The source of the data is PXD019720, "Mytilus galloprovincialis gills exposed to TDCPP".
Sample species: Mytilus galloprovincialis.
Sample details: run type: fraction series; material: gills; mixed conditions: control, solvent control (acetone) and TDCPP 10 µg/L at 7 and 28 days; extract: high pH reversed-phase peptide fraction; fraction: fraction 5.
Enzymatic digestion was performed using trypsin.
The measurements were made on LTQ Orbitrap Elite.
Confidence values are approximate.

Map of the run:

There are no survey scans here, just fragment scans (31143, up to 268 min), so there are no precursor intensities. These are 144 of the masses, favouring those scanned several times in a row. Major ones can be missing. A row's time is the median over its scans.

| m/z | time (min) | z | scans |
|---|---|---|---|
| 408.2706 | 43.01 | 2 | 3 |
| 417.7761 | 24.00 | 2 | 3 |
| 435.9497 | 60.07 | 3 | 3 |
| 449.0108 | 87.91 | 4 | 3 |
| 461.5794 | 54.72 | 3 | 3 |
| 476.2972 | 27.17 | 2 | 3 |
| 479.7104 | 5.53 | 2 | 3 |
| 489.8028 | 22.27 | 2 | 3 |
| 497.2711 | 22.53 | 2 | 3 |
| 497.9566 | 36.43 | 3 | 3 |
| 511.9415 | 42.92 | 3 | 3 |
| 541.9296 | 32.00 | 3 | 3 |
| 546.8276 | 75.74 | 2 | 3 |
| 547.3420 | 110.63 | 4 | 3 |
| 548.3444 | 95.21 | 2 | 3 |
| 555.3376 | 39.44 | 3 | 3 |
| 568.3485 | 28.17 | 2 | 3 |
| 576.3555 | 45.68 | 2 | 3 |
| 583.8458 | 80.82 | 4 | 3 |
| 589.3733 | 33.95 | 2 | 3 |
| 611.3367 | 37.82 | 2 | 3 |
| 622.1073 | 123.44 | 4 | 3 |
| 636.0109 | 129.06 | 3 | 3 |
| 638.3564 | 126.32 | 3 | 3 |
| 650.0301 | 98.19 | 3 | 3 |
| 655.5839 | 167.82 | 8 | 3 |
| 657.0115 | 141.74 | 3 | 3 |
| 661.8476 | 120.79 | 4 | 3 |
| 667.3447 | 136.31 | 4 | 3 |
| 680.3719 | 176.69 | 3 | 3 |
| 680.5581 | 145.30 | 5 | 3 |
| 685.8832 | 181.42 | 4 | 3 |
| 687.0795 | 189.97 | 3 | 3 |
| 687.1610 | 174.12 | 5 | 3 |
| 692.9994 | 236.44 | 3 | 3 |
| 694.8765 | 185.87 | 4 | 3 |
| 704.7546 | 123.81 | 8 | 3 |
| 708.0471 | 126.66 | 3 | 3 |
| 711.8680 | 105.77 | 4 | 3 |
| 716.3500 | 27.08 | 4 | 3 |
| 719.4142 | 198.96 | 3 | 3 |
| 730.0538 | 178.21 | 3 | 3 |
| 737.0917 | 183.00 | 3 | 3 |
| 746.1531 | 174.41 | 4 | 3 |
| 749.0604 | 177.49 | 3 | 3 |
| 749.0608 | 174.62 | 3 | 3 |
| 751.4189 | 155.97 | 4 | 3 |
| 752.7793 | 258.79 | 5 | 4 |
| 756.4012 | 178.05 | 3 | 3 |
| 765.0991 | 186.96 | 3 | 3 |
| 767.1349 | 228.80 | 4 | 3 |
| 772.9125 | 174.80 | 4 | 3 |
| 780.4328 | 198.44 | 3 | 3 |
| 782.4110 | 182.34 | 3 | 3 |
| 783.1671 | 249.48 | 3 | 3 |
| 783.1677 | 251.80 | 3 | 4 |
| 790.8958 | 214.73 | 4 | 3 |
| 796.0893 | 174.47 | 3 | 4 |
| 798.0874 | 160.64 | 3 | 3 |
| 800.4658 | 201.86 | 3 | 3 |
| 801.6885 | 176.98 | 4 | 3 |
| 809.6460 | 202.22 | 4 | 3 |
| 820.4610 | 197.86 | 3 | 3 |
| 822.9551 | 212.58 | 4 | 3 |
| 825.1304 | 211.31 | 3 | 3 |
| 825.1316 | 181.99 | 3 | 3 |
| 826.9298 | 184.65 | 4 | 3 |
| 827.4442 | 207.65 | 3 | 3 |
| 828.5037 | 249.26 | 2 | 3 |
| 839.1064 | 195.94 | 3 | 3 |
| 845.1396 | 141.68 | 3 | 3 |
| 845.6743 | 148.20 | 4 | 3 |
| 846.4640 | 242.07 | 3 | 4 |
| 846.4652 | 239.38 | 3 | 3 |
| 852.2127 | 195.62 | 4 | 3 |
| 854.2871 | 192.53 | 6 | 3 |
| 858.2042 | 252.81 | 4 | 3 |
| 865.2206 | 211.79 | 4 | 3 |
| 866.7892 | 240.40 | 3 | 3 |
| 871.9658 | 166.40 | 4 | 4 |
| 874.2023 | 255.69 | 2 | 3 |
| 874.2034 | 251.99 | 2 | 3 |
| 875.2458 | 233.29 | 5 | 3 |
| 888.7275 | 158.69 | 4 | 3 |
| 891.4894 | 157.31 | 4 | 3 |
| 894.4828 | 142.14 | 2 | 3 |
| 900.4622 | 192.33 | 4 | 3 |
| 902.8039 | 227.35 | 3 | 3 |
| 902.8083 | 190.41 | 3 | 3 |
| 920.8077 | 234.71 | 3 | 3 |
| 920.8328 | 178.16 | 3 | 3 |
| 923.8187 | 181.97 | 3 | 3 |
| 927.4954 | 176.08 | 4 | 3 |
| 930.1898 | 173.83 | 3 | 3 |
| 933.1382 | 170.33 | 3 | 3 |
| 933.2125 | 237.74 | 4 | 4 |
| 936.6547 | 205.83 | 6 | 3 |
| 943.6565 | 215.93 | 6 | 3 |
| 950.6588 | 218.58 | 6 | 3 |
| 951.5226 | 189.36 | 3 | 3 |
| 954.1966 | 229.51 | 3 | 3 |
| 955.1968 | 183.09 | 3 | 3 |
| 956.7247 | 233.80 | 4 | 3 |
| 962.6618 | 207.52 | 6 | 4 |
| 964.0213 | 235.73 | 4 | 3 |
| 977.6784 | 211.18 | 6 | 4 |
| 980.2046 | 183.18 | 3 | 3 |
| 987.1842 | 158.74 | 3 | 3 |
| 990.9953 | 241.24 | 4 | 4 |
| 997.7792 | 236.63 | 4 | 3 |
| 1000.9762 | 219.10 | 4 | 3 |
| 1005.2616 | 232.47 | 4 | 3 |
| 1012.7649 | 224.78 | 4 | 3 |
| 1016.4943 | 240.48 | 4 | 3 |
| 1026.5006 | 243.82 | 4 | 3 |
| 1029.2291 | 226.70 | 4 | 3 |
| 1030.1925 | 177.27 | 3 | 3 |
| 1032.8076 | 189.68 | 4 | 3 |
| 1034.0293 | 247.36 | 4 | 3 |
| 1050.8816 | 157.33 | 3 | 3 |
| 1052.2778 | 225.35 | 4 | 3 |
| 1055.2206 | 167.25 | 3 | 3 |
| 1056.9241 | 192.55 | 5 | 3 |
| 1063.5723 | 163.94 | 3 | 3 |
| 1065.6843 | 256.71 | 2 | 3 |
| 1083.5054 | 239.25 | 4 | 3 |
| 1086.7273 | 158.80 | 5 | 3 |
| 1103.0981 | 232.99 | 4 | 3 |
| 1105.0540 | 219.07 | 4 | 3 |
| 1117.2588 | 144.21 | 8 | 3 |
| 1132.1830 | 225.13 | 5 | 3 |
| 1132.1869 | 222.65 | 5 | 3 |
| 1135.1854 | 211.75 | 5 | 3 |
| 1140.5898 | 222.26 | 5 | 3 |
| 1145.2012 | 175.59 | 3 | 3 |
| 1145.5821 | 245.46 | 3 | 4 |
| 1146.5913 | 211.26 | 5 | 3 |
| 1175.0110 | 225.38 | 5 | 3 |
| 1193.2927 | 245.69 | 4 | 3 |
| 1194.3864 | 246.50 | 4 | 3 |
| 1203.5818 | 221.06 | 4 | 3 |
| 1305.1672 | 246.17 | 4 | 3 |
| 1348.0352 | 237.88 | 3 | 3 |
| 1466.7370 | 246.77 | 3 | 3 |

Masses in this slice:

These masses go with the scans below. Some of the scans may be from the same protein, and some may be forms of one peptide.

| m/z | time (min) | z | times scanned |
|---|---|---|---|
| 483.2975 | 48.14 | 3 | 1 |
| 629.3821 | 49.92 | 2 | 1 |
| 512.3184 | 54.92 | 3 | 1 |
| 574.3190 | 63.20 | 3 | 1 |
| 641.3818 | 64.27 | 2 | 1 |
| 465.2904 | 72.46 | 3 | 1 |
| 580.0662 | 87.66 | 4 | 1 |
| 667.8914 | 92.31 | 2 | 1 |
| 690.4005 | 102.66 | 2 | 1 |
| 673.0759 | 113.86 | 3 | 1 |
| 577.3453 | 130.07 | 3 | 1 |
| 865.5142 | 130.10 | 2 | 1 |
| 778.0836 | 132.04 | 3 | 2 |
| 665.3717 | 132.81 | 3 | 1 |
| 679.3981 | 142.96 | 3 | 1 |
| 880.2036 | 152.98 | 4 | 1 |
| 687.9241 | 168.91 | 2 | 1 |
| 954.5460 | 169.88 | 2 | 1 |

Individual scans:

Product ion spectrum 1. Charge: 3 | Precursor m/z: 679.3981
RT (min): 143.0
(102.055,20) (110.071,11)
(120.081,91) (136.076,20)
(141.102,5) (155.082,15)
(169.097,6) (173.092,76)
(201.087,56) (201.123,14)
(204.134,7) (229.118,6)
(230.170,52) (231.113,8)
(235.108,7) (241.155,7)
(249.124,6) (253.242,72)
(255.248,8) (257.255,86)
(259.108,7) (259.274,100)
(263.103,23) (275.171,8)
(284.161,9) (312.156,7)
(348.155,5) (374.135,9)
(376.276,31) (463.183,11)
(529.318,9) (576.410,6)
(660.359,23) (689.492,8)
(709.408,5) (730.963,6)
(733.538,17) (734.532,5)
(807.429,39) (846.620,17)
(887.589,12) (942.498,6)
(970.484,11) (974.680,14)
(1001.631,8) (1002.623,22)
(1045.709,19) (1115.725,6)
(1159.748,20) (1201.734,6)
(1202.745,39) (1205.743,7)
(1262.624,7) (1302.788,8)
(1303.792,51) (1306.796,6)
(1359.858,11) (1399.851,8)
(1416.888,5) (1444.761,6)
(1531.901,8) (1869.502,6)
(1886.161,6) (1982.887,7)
Assignment: AEFDLTSLNAQLK[TMT6plex]K[TMT6plex]
Assignment confidence: very strong
From: C1q domain-containing protein (MGAL_10B068460, A0A8B6BRR3)
Peak labels: imm E (102.055), imm F (120.081), a2 (173.092), b2 (201.087), intact tag (230.170), b3 (348.155), y1 (376.276), b4 (463.183), y9++ (730.963), y2 (733.538), y3 (846.620), y4 (974.680), y5 (1045.709), y6 (1159.748), y8 (1359.858)

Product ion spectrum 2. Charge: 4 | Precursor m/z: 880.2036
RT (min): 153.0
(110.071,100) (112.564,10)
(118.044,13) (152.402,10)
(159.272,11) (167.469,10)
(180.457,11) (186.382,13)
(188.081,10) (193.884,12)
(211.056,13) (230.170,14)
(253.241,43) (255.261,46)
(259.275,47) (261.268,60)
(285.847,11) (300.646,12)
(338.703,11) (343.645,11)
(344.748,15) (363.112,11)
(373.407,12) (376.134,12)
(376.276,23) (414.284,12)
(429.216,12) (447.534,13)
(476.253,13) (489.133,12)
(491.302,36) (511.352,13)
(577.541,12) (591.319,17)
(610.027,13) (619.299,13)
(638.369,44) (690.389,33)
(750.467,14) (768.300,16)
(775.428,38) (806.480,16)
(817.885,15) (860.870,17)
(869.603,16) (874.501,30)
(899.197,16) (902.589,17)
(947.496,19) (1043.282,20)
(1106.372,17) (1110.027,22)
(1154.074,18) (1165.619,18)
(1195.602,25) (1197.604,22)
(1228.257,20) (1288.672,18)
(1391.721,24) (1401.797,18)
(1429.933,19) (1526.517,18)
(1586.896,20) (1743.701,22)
Assignment: [TMT6plex]-SHHVAFSAELTHPIENMVADEVVHFDK[TMT6plex]
Assignment confidence: strong
From: C1q domain-containing protein (MGAL_10B068460, A0A8B6BRR3)
Peak labels: imm H (110.071), intact tag (230.170), y1 (376.276), y2 (491.302), b3 (591.319), y3 (638.369), b4 (690.389), y4 (775.428), y5 (874.501), b9 (1195.602), y9 (1288.672), b11-H2O (1391.721)

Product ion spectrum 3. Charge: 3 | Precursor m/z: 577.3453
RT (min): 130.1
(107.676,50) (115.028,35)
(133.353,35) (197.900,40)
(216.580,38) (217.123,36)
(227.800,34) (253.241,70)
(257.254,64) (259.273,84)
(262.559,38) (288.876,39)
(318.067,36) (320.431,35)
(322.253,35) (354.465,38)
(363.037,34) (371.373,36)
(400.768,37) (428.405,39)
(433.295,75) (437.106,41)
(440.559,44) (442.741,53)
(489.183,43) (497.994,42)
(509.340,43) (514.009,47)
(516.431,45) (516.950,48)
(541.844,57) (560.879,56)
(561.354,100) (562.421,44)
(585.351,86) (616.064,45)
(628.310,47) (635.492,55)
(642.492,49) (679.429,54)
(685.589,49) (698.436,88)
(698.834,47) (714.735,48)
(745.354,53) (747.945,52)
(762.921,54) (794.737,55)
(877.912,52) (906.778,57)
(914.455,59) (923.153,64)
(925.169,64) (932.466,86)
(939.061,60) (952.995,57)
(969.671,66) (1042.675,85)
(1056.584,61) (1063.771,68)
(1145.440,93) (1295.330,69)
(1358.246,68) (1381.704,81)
Assignment: [TMT6plex]-QNILTQELQGK[TMT6plex]
Assignment confidence: strong
From: Mitochondria-eating protein C-terminal domain-containing protein (MGAL_10B048980, A0A8B6BW48)
Peak labels: y2 (433.295), y3 (561.354), b3 (585.351), b4 (698.436), b7 (1056.584)

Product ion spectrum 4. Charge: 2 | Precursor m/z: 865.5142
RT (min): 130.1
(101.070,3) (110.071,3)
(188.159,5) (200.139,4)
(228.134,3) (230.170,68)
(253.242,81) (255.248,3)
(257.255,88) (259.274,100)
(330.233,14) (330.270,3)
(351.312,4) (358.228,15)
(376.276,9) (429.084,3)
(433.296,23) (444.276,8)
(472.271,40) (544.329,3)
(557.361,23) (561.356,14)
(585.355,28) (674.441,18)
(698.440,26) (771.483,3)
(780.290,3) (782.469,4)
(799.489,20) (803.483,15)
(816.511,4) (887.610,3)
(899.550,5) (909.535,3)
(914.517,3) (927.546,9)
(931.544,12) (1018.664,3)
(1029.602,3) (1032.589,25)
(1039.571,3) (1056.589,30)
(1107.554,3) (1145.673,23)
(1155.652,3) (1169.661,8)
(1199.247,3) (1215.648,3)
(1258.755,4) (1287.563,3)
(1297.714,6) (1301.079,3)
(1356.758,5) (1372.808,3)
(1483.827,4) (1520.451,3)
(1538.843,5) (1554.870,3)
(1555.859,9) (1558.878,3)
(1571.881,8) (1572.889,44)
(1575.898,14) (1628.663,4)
The same neutral mass as scan 3, in a different charge state and at about the same time. Recurring here: that scan's b3, b4, b7, y2 and y3.
Assignment: [TMT6plex]-QNILTQELQGK[TMT6plex]
Assignment confidence: very strong
From: Mitochondria-eating protein C-terminal domain-containing protein (MGAL_10B048980, A0A8B6BW48)
Peak labels: imm Q (101.070), internal-NI-CO (200.139), internal-NI (228.134), intact tag (230.170), a1 (330.233), b1 (358.228), y1 (376.276), y2 (433.296), a2 (444.276), b2 (472.271), y3-NH3 (544.329), a3 (557.361), y3 (561.356), b3 (585.355), y4 (674.441), b4 (698.440), b5-NH3 (782.469), b5 (799.489), y5 (803.483), a6 (899.550), b6-H2O (909.535), y6-NH3 (914.517), b6 (927.546), y6 (931.544), y7 (1032.589), b7-NH3 (1039.571), b7 (1056.589), y8 (1145.673), b8 (1169.661), y9 (1258.755), y10 (1372.808)

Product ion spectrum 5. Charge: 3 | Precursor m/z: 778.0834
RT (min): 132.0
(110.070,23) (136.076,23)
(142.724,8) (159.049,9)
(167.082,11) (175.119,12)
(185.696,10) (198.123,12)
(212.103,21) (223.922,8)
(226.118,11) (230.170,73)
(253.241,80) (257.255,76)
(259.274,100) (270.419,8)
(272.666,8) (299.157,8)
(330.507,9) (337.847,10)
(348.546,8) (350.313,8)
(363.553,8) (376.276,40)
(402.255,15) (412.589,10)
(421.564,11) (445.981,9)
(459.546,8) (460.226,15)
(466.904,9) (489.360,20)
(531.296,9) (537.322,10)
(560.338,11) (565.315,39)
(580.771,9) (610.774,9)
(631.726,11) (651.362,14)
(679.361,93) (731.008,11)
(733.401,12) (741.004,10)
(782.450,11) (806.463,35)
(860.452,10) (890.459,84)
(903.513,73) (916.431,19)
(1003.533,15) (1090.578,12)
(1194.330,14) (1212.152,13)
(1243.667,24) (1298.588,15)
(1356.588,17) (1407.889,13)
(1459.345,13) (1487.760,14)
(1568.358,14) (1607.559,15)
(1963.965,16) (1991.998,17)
Assignment: [TMT6plex]-ATYNPNISPQNPGEMLK[TMT6plex]
Assignment confidence: very strong
From: Glucosamine 6-phosphate N-acetyltransferase (MGAL_10B022082, A0A8B6DQR7)
Peak labels: imm Y (136.076), intact tag (230.170), y1 (376.276), b2 (402.255), y2 (489.360), a3 (537.322), b3 (565.315), a4 (651.362), b4 (679.361), y5 (806.463), b6 (890.459), y6 (903.513), b7 (1003.533), b8 (1090.578)

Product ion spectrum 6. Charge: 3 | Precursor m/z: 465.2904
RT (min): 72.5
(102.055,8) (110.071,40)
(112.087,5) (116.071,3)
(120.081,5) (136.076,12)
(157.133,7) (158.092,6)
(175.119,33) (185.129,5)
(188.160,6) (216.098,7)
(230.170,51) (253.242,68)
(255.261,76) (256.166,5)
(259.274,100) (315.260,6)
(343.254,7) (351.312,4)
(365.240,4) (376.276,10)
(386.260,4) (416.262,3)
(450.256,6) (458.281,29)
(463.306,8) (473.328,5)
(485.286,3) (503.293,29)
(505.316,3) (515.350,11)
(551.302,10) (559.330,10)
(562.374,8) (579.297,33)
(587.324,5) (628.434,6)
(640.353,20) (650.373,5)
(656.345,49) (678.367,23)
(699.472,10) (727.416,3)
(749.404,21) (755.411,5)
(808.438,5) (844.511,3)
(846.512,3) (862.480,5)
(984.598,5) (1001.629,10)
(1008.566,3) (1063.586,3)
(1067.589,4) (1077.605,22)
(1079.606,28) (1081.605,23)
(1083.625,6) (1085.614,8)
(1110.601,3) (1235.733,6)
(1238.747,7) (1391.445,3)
Assignment: [TMT6plex]-YGEVAIK[TMT6plex]R
Assignment confidence: very strong
From: 26S proteasome non-ATPase regulatory subunit 2 (MGAL_10B074769, A0A8B6HPY9)
Peak labels: imm E (102.055), imm R-NH3 (112.087), imm Y (136.076), y1-NH3 (158.092), y1 (175.119), intact tag (230.170), a1 (365.240), b2 (450.256), y2-NH3 (515.350), a3 (551.302), b3 (579.297), y3-NH3 (628.434), a4 (650.373), b4 (678.367), y4-NH3 (699.472), b5 (749.404), b6 (862.480), y7-NH3 (984.598), y7 (1001.629)

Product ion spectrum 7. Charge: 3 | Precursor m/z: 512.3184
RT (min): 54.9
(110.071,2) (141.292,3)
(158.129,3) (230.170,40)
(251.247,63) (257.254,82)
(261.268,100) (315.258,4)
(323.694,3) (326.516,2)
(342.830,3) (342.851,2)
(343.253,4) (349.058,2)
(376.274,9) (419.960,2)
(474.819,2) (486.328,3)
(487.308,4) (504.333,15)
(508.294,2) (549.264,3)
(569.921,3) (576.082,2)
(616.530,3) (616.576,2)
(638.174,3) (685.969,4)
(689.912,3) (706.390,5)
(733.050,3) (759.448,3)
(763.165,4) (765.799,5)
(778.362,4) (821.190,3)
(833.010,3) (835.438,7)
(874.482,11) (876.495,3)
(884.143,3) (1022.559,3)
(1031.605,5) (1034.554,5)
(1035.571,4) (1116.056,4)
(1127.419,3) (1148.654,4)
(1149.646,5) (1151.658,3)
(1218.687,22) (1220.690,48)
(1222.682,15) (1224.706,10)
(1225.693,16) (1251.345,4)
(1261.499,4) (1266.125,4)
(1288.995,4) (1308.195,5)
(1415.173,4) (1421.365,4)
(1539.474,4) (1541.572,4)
Assignment: [TMT6plex]-LK[TMT6plex]ESDQK[TMT6plex]
Assignment confidence: strong
From: 26S proteasome non-ATPase regulatory subunit 2 (MGAL_10B074769, A0A8B6HPY9)
Peak labels: intact tag (230.170), a1 (315.258), b1 (343.253), y1 (376.274), y2-NH3 (487.308), y2 (504.333), y4 (706.390), y5 (835.438), b5 (1031.605)

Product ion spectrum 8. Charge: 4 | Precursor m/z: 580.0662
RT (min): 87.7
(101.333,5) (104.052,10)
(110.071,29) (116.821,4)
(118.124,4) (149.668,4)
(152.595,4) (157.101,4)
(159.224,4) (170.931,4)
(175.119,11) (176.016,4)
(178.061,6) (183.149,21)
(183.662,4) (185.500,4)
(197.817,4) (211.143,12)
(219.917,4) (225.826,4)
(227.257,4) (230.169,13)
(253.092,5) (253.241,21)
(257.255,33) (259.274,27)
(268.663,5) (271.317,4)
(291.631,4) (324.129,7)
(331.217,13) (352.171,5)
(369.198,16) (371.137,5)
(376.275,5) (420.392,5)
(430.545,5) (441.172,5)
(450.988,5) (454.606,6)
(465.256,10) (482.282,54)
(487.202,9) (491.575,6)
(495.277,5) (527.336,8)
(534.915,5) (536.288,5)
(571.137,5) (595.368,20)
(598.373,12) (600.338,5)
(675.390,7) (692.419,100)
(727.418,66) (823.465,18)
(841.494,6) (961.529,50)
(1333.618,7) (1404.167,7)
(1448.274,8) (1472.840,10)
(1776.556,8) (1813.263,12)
Assignment: [TMT6plex]-TPVAEPHHDAPLMPIIGHR
Assignment confidence: very strong
From: C1q domain-containing protein (MGAL_10B068460, A0A8B6BRR3)
Peak labels: imm M (104.052), imm H (110.071), y1 (175.119), internal-PL-CO (183.149), internal-PL (211.143), intact tag (230.169), internal-HD (253.092), internal-HDA (324.129), b1 (331.217), y3-NH3 (352.171), y3 (369.198), y4-NH3 (465.256), y4 (482.282), internal-PHHD (487.202), b3 (527.336), y5 (595.368), b4 (598.373), y6-NH3 (675.390), y6 (692.419), b5 (727.418), y7 (823.465), b7 (961.529)

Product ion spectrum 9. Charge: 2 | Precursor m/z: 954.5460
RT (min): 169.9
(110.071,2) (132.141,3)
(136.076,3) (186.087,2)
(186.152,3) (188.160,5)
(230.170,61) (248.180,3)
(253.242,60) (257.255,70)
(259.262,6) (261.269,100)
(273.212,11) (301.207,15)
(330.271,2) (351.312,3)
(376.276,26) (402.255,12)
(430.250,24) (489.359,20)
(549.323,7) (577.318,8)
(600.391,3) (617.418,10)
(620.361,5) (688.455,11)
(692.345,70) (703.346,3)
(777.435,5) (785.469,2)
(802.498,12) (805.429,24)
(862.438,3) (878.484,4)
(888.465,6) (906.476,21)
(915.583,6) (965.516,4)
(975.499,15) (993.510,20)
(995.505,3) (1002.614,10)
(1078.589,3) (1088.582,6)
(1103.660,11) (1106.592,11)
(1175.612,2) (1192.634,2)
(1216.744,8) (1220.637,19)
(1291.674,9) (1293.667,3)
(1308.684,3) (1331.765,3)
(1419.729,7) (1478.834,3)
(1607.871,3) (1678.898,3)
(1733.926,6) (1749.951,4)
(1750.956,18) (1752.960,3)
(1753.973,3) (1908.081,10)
Assignment: [TMT6plex]-AEFDLTSLNAQLK[TMT6plex]
Assignment confidence: very strong
From: C1q domain-containing protein (MGAL_10B068460, A0A8B6BRR3)
Peak labels: internal-NA (186.087), intact tag (230.170), a1 (273.212), b1 (301.207), y1 (376.276), a2 (402.255), b2 (430.250), y2 (489.359), a3 (549.323), b3 (577.318), y3-NH3 (600.391), y3 (617.418), y4 (688.455), b4 (692.345), a5 (777.435), y5-NH3 (785.469), y5 (802.498), b5 (805.429), a6 (878.484), b6-H2O (888.465), b6 (906.476), y6 (915.583), a7 (965.516), b7-H2O (975.499), b7 (993.510), y7 (1002.614), b8-H2O (1088.582), y8 (1103.660), b8 (1106.592), a9 (1192.634), y9 (1216.744), b9 (1220.637), b10 (1291.674), y10 (1331.765), b11 (1419.729), y11 (1478.834), y12 (1607.871), p (1908.081)

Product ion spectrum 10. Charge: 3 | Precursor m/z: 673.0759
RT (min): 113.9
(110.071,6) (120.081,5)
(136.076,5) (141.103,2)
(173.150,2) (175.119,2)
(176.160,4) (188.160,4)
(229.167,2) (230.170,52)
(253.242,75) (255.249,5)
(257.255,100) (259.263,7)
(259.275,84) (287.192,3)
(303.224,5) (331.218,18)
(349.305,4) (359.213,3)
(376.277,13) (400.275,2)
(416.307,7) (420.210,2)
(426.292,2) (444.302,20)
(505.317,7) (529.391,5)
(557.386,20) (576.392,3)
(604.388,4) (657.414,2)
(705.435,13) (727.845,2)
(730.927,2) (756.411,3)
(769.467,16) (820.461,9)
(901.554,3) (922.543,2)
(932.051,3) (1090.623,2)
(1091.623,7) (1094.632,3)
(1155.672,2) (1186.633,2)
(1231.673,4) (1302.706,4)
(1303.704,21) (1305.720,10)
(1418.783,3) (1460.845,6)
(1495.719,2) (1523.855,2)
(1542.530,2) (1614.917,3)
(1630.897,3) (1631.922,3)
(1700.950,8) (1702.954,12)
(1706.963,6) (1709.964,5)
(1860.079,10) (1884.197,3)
Assignment: [TMT6plex]-TLLPDAK[TMT6plex]DTVEK[TMT6plex]
Assignment confidence: very strong
From: Uncharacterized protein (MGAL_10B033650, A0A8B6G177)
Peak labels: intact tag (230.170), a1 (303.224), b1 (331.218), y1 (376.277), a2 (416.307), b2-H2O (426.292), b2 (444.302), y2 (505.317), a3 (529.391), b3 (557.386), y3 (604.388), y4 (705.435), y9++ (730.927), internal-PDAK[TMT6plex]D (756.411), b5 (769.467), y5 (820.461), y9 (1460.845)

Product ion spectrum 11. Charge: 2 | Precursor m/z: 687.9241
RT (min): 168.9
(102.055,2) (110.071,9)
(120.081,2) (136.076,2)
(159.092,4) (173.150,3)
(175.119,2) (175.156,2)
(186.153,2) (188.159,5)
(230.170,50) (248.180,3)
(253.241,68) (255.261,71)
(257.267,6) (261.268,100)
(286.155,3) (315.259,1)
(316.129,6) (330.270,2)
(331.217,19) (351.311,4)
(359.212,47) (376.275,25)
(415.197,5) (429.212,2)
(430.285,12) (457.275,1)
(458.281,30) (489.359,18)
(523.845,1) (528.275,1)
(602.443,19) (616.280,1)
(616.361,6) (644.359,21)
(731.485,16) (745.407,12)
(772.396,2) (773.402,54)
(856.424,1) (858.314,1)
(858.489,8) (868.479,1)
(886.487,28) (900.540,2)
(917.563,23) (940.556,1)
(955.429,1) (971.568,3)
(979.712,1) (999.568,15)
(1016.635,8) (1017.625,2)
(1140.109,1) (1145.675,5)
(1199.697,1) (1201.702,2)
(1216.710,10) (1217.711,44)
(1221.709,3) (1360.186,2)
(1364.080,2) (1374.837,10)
Assignment: [TMT6plex]-EVWELLK[TMT6plex]
Assignment confidence: very strong
From: Androglobin (MGAL_10B065436, A0A8B6EPP0)
Peak labels: imm E (102.055), imm W (159.092), intact tag (230.170), internal-VW (286.155), internal-WE (316.129), a1 (331.217), b1 (359.212), y1 (376.275), internal-VWE (415.197), internal-WEL (429.212), a2 (430.285), b2 (458.281), y2 (489.359), y3 (602.443), a3 (616.361), b3 (644.359), y4 (731.485), a4 (745.407), b4 (773.402), a5 (858.489), b5-H2O (868.479), b5 (886.487), y5-NH3 (900.540), y5 (917.563), a6 (971.568), b6 (999.568), y6 (1016.635), p (1374.837)

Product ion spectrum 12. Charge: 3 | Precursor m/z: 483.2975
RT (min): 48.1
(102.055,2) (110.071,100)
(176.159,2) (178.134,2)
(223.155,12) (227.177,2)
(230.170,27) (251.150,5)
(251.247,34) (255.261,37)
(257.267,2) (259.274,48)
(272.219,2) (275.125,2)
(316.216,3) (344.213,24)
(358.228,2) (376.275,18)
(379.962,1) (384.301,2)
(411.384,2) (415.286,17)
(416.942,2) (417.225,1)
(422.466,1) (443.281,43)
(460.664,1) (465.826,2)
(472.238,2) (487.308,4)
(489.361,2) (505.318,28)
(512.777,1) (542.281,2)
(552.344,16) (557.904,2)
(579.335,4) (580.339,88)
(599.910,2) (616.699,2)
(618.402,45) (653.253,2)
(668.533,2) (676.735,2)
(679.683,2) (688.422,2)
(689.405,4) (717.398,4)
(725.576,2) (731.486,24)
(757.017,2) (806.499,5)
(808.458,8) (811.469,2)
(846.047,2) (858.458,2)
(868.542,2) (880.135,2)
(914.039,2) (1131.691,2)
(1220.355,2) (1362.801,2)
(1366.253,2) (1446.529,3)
Assignment: [TMT6plex]-NVHHIIEK[TMT6plex]
Assignment confidence: very strong
From: C1q domain-containing protein (MGAL_10B068460, A0A8B6BRR3)
Peak labels: imm E (102.055), imm H (110.071), internal-HI-CO (223.155), internal-II (227.177), intact tag (230.170), internal-HI (251.150), internal-HH (275.125), a1 (316.216), b1 (344.213), y1 (376.275), a2 (415.286), b2 (443.281), y2-H2O (487.308), y2 (505.318), a3 (552.344), b3 (580.339), y3 (618.402), a4 (689.405), b4 (717.398), y4 (731.486), y5 (868.542)

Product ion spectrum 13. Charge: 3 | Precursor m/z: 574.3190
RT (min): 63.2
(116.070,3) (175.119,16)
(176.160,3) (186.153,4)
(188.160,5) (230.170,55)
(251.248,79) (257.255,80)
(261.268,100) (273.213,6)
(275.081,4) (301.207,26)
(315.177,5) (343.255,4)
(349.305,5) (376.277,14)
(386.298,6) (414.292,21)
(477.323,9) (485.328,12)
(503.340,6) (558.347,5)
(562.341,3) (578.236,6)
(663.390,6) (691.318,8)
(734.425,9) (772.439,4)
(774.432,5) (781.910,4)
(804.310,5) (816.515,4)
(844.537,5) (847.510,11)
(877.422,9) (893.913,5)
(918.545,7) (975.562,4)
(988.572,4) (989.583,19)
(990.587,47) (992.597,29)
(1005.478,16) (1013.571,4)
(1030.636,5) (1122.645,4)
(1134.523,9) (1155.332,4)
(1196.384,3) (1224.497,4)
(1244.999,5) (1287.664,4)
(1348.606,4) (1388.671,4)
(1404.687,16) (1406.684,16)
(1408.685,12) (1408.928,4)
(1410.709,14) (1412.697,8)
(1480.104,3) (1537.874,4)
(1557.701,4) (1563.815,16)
Assignment: [TMT6plex]-K[TMT6plex]EGASVLC[Carbamidomethyl]GGER
Assignment confidence: strong
From: Aldehyde dehydrogenase family 9 member A1 (MGAL_10B043331, A0A8B6HMG6)
Peak labels: y1 (175.119), intact tag (230.170), y5 (578.236), y6 (691.318), b4 (844.537), y8 (877.422), y10 (1005.478), b6 (1030.636), y11 (1134.523)

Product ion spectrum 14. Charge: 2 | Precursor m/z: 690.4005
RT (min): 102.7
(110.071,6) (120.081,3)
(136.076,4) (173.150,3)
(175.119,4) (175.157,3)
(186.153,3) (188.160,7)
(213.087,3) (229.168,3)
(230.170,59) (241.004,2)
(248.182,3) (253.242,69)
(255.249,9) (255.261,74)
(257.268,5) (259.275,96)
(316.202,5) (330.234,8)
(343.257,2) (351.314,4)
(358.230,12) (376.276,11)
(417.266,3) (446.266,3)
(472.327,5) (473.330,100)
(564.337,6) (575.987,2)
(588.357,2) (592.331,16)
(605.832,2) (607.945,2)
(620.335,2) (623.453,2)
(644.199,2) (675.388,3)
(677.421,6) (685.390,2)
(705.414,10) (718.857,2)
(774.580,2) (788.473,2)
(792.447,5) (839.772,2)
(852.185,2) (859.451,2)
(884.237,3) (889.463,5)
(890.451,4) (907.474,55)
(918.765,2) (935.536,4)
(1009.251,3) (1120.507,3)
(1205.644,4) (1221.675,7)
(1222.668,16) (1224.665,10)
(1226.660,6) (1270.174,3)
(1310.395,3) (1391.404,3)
Assignment: [TMT6plex]-QSFLSDPK[TMT6plex]
Assignment confidence: very strong
From: Bleomycin hydrolase (MGAL_10B074276, A0A8B6C004)
Peak labels: imm F (120.081), intact tag (230.170), a1 (330.234), b1 (358.230), y1 (376.276), a2 (417.266), y2 (473.330), a3 (564.337), y3 (588.357), b3 (592.331), y4 (675.388), a4 (677.421), b4 (705.414), y5 (788.473), b5 (792.447), b6-H2O (889.463), b6-NH3 (890.451), b6 (907.474), y6 (935.536)

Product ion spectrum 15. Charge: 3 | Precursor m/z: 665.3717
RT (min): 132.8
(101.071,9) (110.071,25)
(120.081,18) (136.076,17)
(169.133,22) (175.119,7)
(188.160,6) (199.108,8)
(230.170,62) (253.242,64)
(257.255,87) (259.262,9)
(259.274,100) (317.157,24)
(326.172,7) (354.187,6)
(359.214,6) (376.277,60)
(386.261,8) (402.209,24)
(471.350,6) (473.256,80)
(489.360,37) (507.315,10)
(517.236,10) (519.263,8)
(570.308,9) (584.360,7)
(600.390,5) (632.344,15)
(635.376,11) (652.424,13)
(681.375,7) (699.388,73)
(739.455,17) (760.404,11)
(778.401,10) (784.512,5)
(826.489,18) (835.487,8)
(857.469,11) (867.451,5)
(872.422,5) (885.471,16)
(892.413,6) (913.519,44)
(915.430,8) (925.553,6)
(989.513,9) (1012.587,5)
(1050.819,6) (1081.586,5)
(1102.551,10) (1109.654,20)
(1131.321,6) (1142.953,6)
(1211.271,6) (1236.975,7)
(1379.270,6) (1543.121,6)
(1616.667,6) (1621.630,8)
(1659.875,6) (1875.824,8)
Assignment: [TMT6plex]-DSSIQTQVASLQMK[TMT6plex]
Assignment confidence: strong
From: Dynein heavy chain 1, cytosolic (MGAL_10B092103, A0A8B6BSM2)
Peak labels: imm Q (101.071), intact tag (230.170), y1 (376.277), y2 (507.315), b3 (519.263), b4 (632.344), y3 (635.376), b5 (760.404), y5 (835.487), b7 (989.513)

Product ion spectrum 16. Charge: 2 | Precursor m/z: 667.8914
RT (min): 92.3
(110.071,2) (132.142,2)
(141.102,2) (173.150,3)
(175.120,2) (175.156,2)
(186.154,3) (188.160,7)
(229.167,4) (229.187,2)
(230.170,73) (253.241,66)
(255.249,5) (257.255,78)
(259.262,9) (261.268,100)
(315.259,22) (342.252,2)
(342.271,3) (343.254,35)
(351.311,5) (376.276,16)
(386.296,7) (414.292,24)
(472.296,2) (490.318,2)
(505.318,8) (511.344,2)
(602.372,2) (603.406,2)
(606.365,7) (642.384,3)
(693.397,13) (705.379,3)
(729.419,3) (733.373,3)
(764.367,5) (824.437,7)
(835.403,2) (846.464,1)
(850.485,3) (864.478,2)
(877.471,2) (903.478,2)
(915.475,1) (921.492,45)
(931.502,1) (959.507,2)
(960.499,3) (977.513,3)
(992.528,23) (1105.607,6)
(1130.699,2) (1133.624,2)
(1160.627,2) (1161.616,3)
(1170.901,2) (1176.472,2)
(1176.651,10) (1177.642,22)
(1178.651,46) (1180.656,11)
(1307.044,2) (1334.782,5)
Assignment: [TMT6plex]-LAPMSTEK[TMT6plex]
Assignment confidence: very strong
From: Counting factor associated protein D (MGAL_10B055148, A0A8B6BSD4)
Peak labels: intact tag (230.170), a1 (315.259), b1 (343.254), y1 (376.276), a2 (386.296), b2 (414.292), y2 (505.318), b3 (511.344), y3 (606.365), b4 (642.384), y4 (693.397), b5 (729.419), y5 (824.437), y6-H2O (903.478), y6 (921.492), b7 (959.507), y7 (992.528), p (1334.782)

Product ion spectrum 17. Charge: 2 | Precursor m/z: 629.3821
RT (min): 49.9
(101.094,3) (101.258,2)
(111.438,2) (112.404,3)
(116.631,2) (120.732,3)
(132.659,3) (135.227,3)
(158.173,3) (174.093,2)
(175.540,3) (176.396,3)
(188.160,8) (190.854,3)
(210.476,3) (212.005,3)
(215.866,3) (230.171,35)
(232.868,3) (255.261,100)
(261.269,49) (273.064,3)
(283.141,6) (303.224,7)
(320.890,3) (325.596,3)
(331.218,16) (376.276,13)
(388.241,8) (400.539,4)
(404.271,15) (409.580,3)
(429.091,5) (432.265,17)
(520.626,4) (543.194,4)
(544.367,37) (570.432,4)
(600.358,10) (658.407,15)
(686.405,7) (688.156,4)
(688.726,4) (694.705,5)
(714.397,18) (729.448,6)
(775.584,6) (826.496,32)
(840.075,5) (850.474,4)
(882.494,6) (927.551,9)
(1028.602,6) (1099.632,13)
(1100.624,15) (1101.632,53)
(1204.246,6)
Assignment: [TMT6plex]-TTPANPAK[TMT6plex]
Assignment confidence: very strong
From: Mitochondria-eating protein C-terminal domain-containing protein (MGAL_10B048980, A0A8B6BW48)
Peak labels: intact tag (230.171), internal-PAN (283.141), a1 (303.224), b1 (331.218), y1 (376.276), a2 (404.271), b2 (432.265), y3 (544.367), b4 (600.358), y4 (658.407), a5 (686.405), b5 (714.397), y5 (729.448), y6 (826.496), b7 (882.494), y7 (927.551)

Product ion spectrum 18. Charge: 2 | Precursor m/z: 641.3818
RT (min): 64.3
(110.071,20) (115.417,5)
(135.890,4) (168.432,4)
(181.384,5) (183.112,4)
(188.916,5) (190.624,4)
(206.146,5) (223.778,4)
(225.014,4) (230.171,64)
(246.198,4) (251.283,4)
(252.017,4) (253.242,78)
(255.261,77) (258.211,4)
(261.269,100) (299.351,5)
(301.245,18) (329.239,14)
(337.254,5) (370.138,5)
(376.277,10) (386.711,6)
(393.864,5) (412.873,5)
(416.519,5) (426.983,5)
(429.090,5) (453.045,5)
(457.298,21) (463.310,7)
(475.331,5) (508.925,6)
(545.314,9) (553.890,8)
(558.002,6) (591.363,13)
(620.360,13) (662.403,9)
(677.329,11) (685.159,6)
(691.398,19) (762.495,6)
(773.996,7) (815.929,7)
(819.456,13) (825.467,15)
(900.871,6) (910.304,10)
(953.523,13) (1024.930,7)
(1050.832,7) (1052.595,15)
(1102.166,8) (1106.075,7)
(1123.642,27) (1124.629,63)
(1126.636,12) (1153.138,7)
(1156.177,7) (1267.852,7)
Assignment: [TMT6plex]-VQYAQSK[TMT6plex]
Assignment confidence: very strong
From: Dynein heavy chain 1, cytosolic (MGAL_10B092103, A0A8B6BSM2)
Peak labels: intact tag (230.171), a1 (301.245), b1 (329.239), y1 (376.277), b2 (457.298), y2 (463.310), y3 (591.363), b3 (620.360), y4 (662.403), b4 (691.398), b5 (819.456), y5 (825.467), y6 (953.523)

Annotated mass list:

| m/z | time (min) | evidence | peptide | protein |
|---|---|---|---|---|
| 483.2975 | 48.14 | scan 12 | [TMT6plex]-NVHHIIEK[TMT6plex] | C1q domain-containing protein (A0A8B6BRR3) |
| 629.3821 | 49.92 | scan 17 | [TMT6plex]-TTPANPAK[TMT6plex] | Mitochondria-eating protein C-terminal domain-containing protein (A0A8B6BW48) |
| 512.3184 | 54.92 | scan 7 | [TMT6plex]-LK[TMT6plex]ESDQK[TMT6plex] | 26S proteasome non-ATPase regulatory subunit 2 (A0A8B6HPY9) |
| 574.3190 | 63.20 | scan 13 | [TMT6plex]-K[TMT6plex]EGASVLC[Carbamidomethyl]GGER | Aldehyde dehydrogenase family 9 member A1 (A0A8B6HMG6) |
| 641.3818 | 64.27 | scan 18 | [TMT6plex]-VQYAQSK[TMT6plex] | Dynein heavy chain 1, cytosolic (A0A8B6BSM2) |
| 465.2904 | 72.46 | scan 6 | [TMT6plex]-YGEVAIK[TMT6plex]R | 26S proteasome non-ATPase regulatory subunit 2 (A0A8B6HPY9) |
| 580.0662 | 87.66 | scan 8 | [TMT6plex]-TPVAEPHHDAPLMPIIGHR | C1q domain-containing protein (A0A8B6BRR3) |
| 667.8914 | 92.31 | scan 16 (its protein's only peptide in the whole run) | [TMT6plex]-LAPMSTEK[TMT6plex] | Counting factor associated protein D (A0A8B6BSD4) (rests on one peptide) |
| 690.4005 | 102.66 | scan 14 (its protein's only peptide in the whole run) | [TMT6plex]-QSFLSDPK[TMT6plex] | Bleomycin hydrolase (A0A8B6C004) (rests on one peptide) |
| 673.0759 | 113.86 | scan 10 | [TMT6plex]-TLLPDAK[TMT6plex]DTVEK[TMT6plex] | Uncharacterized protein (A0A8B6G177) |
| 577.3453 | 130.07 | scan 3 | [TMT6plex]-QNILTQELQGK[TMT6plex] | Mitochondria-eating protein C-terminal domain-containing protein (A0A8B6BW48) |
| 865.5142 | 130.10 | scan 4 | [TMT6plex]-QNILTQELQGK[TMT6plex] | Mitochondria-eating protein C-terminal domain-containing protein (A0A8B6BW48) |
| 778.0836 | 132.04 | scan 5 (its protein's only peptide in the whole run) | [TMT6plex]-ATYNPNISPQNPGEMLK[TMT6plex] | Glucosamine 6-phosphate N-acetyltransferase (A0A8B6DQR7) (rests on one peptide) |
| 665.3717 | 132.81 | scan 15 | [TMT6plex]-DSSIQTQVASLQMK[TMT6plex] | Dynein heavy chain 1, cytosolic (A0A8B6BSM2) |
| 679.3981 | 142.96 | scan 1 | AEFDLTSLNAQLK[TMT6plex]K[TMT6plex] | C1q domain-containing protein (A0A8B6BRR3) |
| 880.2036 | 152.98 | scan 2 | [TMT6plex]-SHHVAFSAELTHPIENMVADEVVHFDK[TMT6plex] | C1q domain-containing protein (A0A8B6BRR3) |
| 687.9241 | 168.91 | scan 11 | [TMT6plex]-EVWELLK[TMT6plex] | Androglobin (A0A8B6EPP0) |
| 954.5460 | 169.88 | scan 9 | [TMT6plex]-AEFDLTSLNAQLK[TMT6plex] | C1q domain-containing protein (A0A8B6BRR3) |

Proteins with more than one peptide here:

- Scans 1, 2, 8, 9 and 12: 5 peptides of C1q domain-containing protein (MGAL_10B068460, A0A8B6BRR3). These scans cover residues 24-42, 48-69 and 100-126 of its 231 residues.
- Scans 3, 4 and 17: 2 peptides of Mitochondria-eating protein C-terminal domain-containing protein (MGAL_10B048980, A0A8B6BW48). These scans cover residues 4-11 and 490-500 of its 583 residues.
- Scans 6 and 7: 2 peptides of 26S proteasome non-ATPase regulatory subunit 2 (MGAL_10B074769, A0A8B6HPY9). These scans cover residues 47-53 and 674-681 of its 901 residues.
- Scans 15 and 18: 2 peptides of Dynein heavy chain 1, cytosolic (MGAL_10B092103, A0A8B6BSM2). These scans cover residues 511-517 and 1118-1131 of its 2033 residues.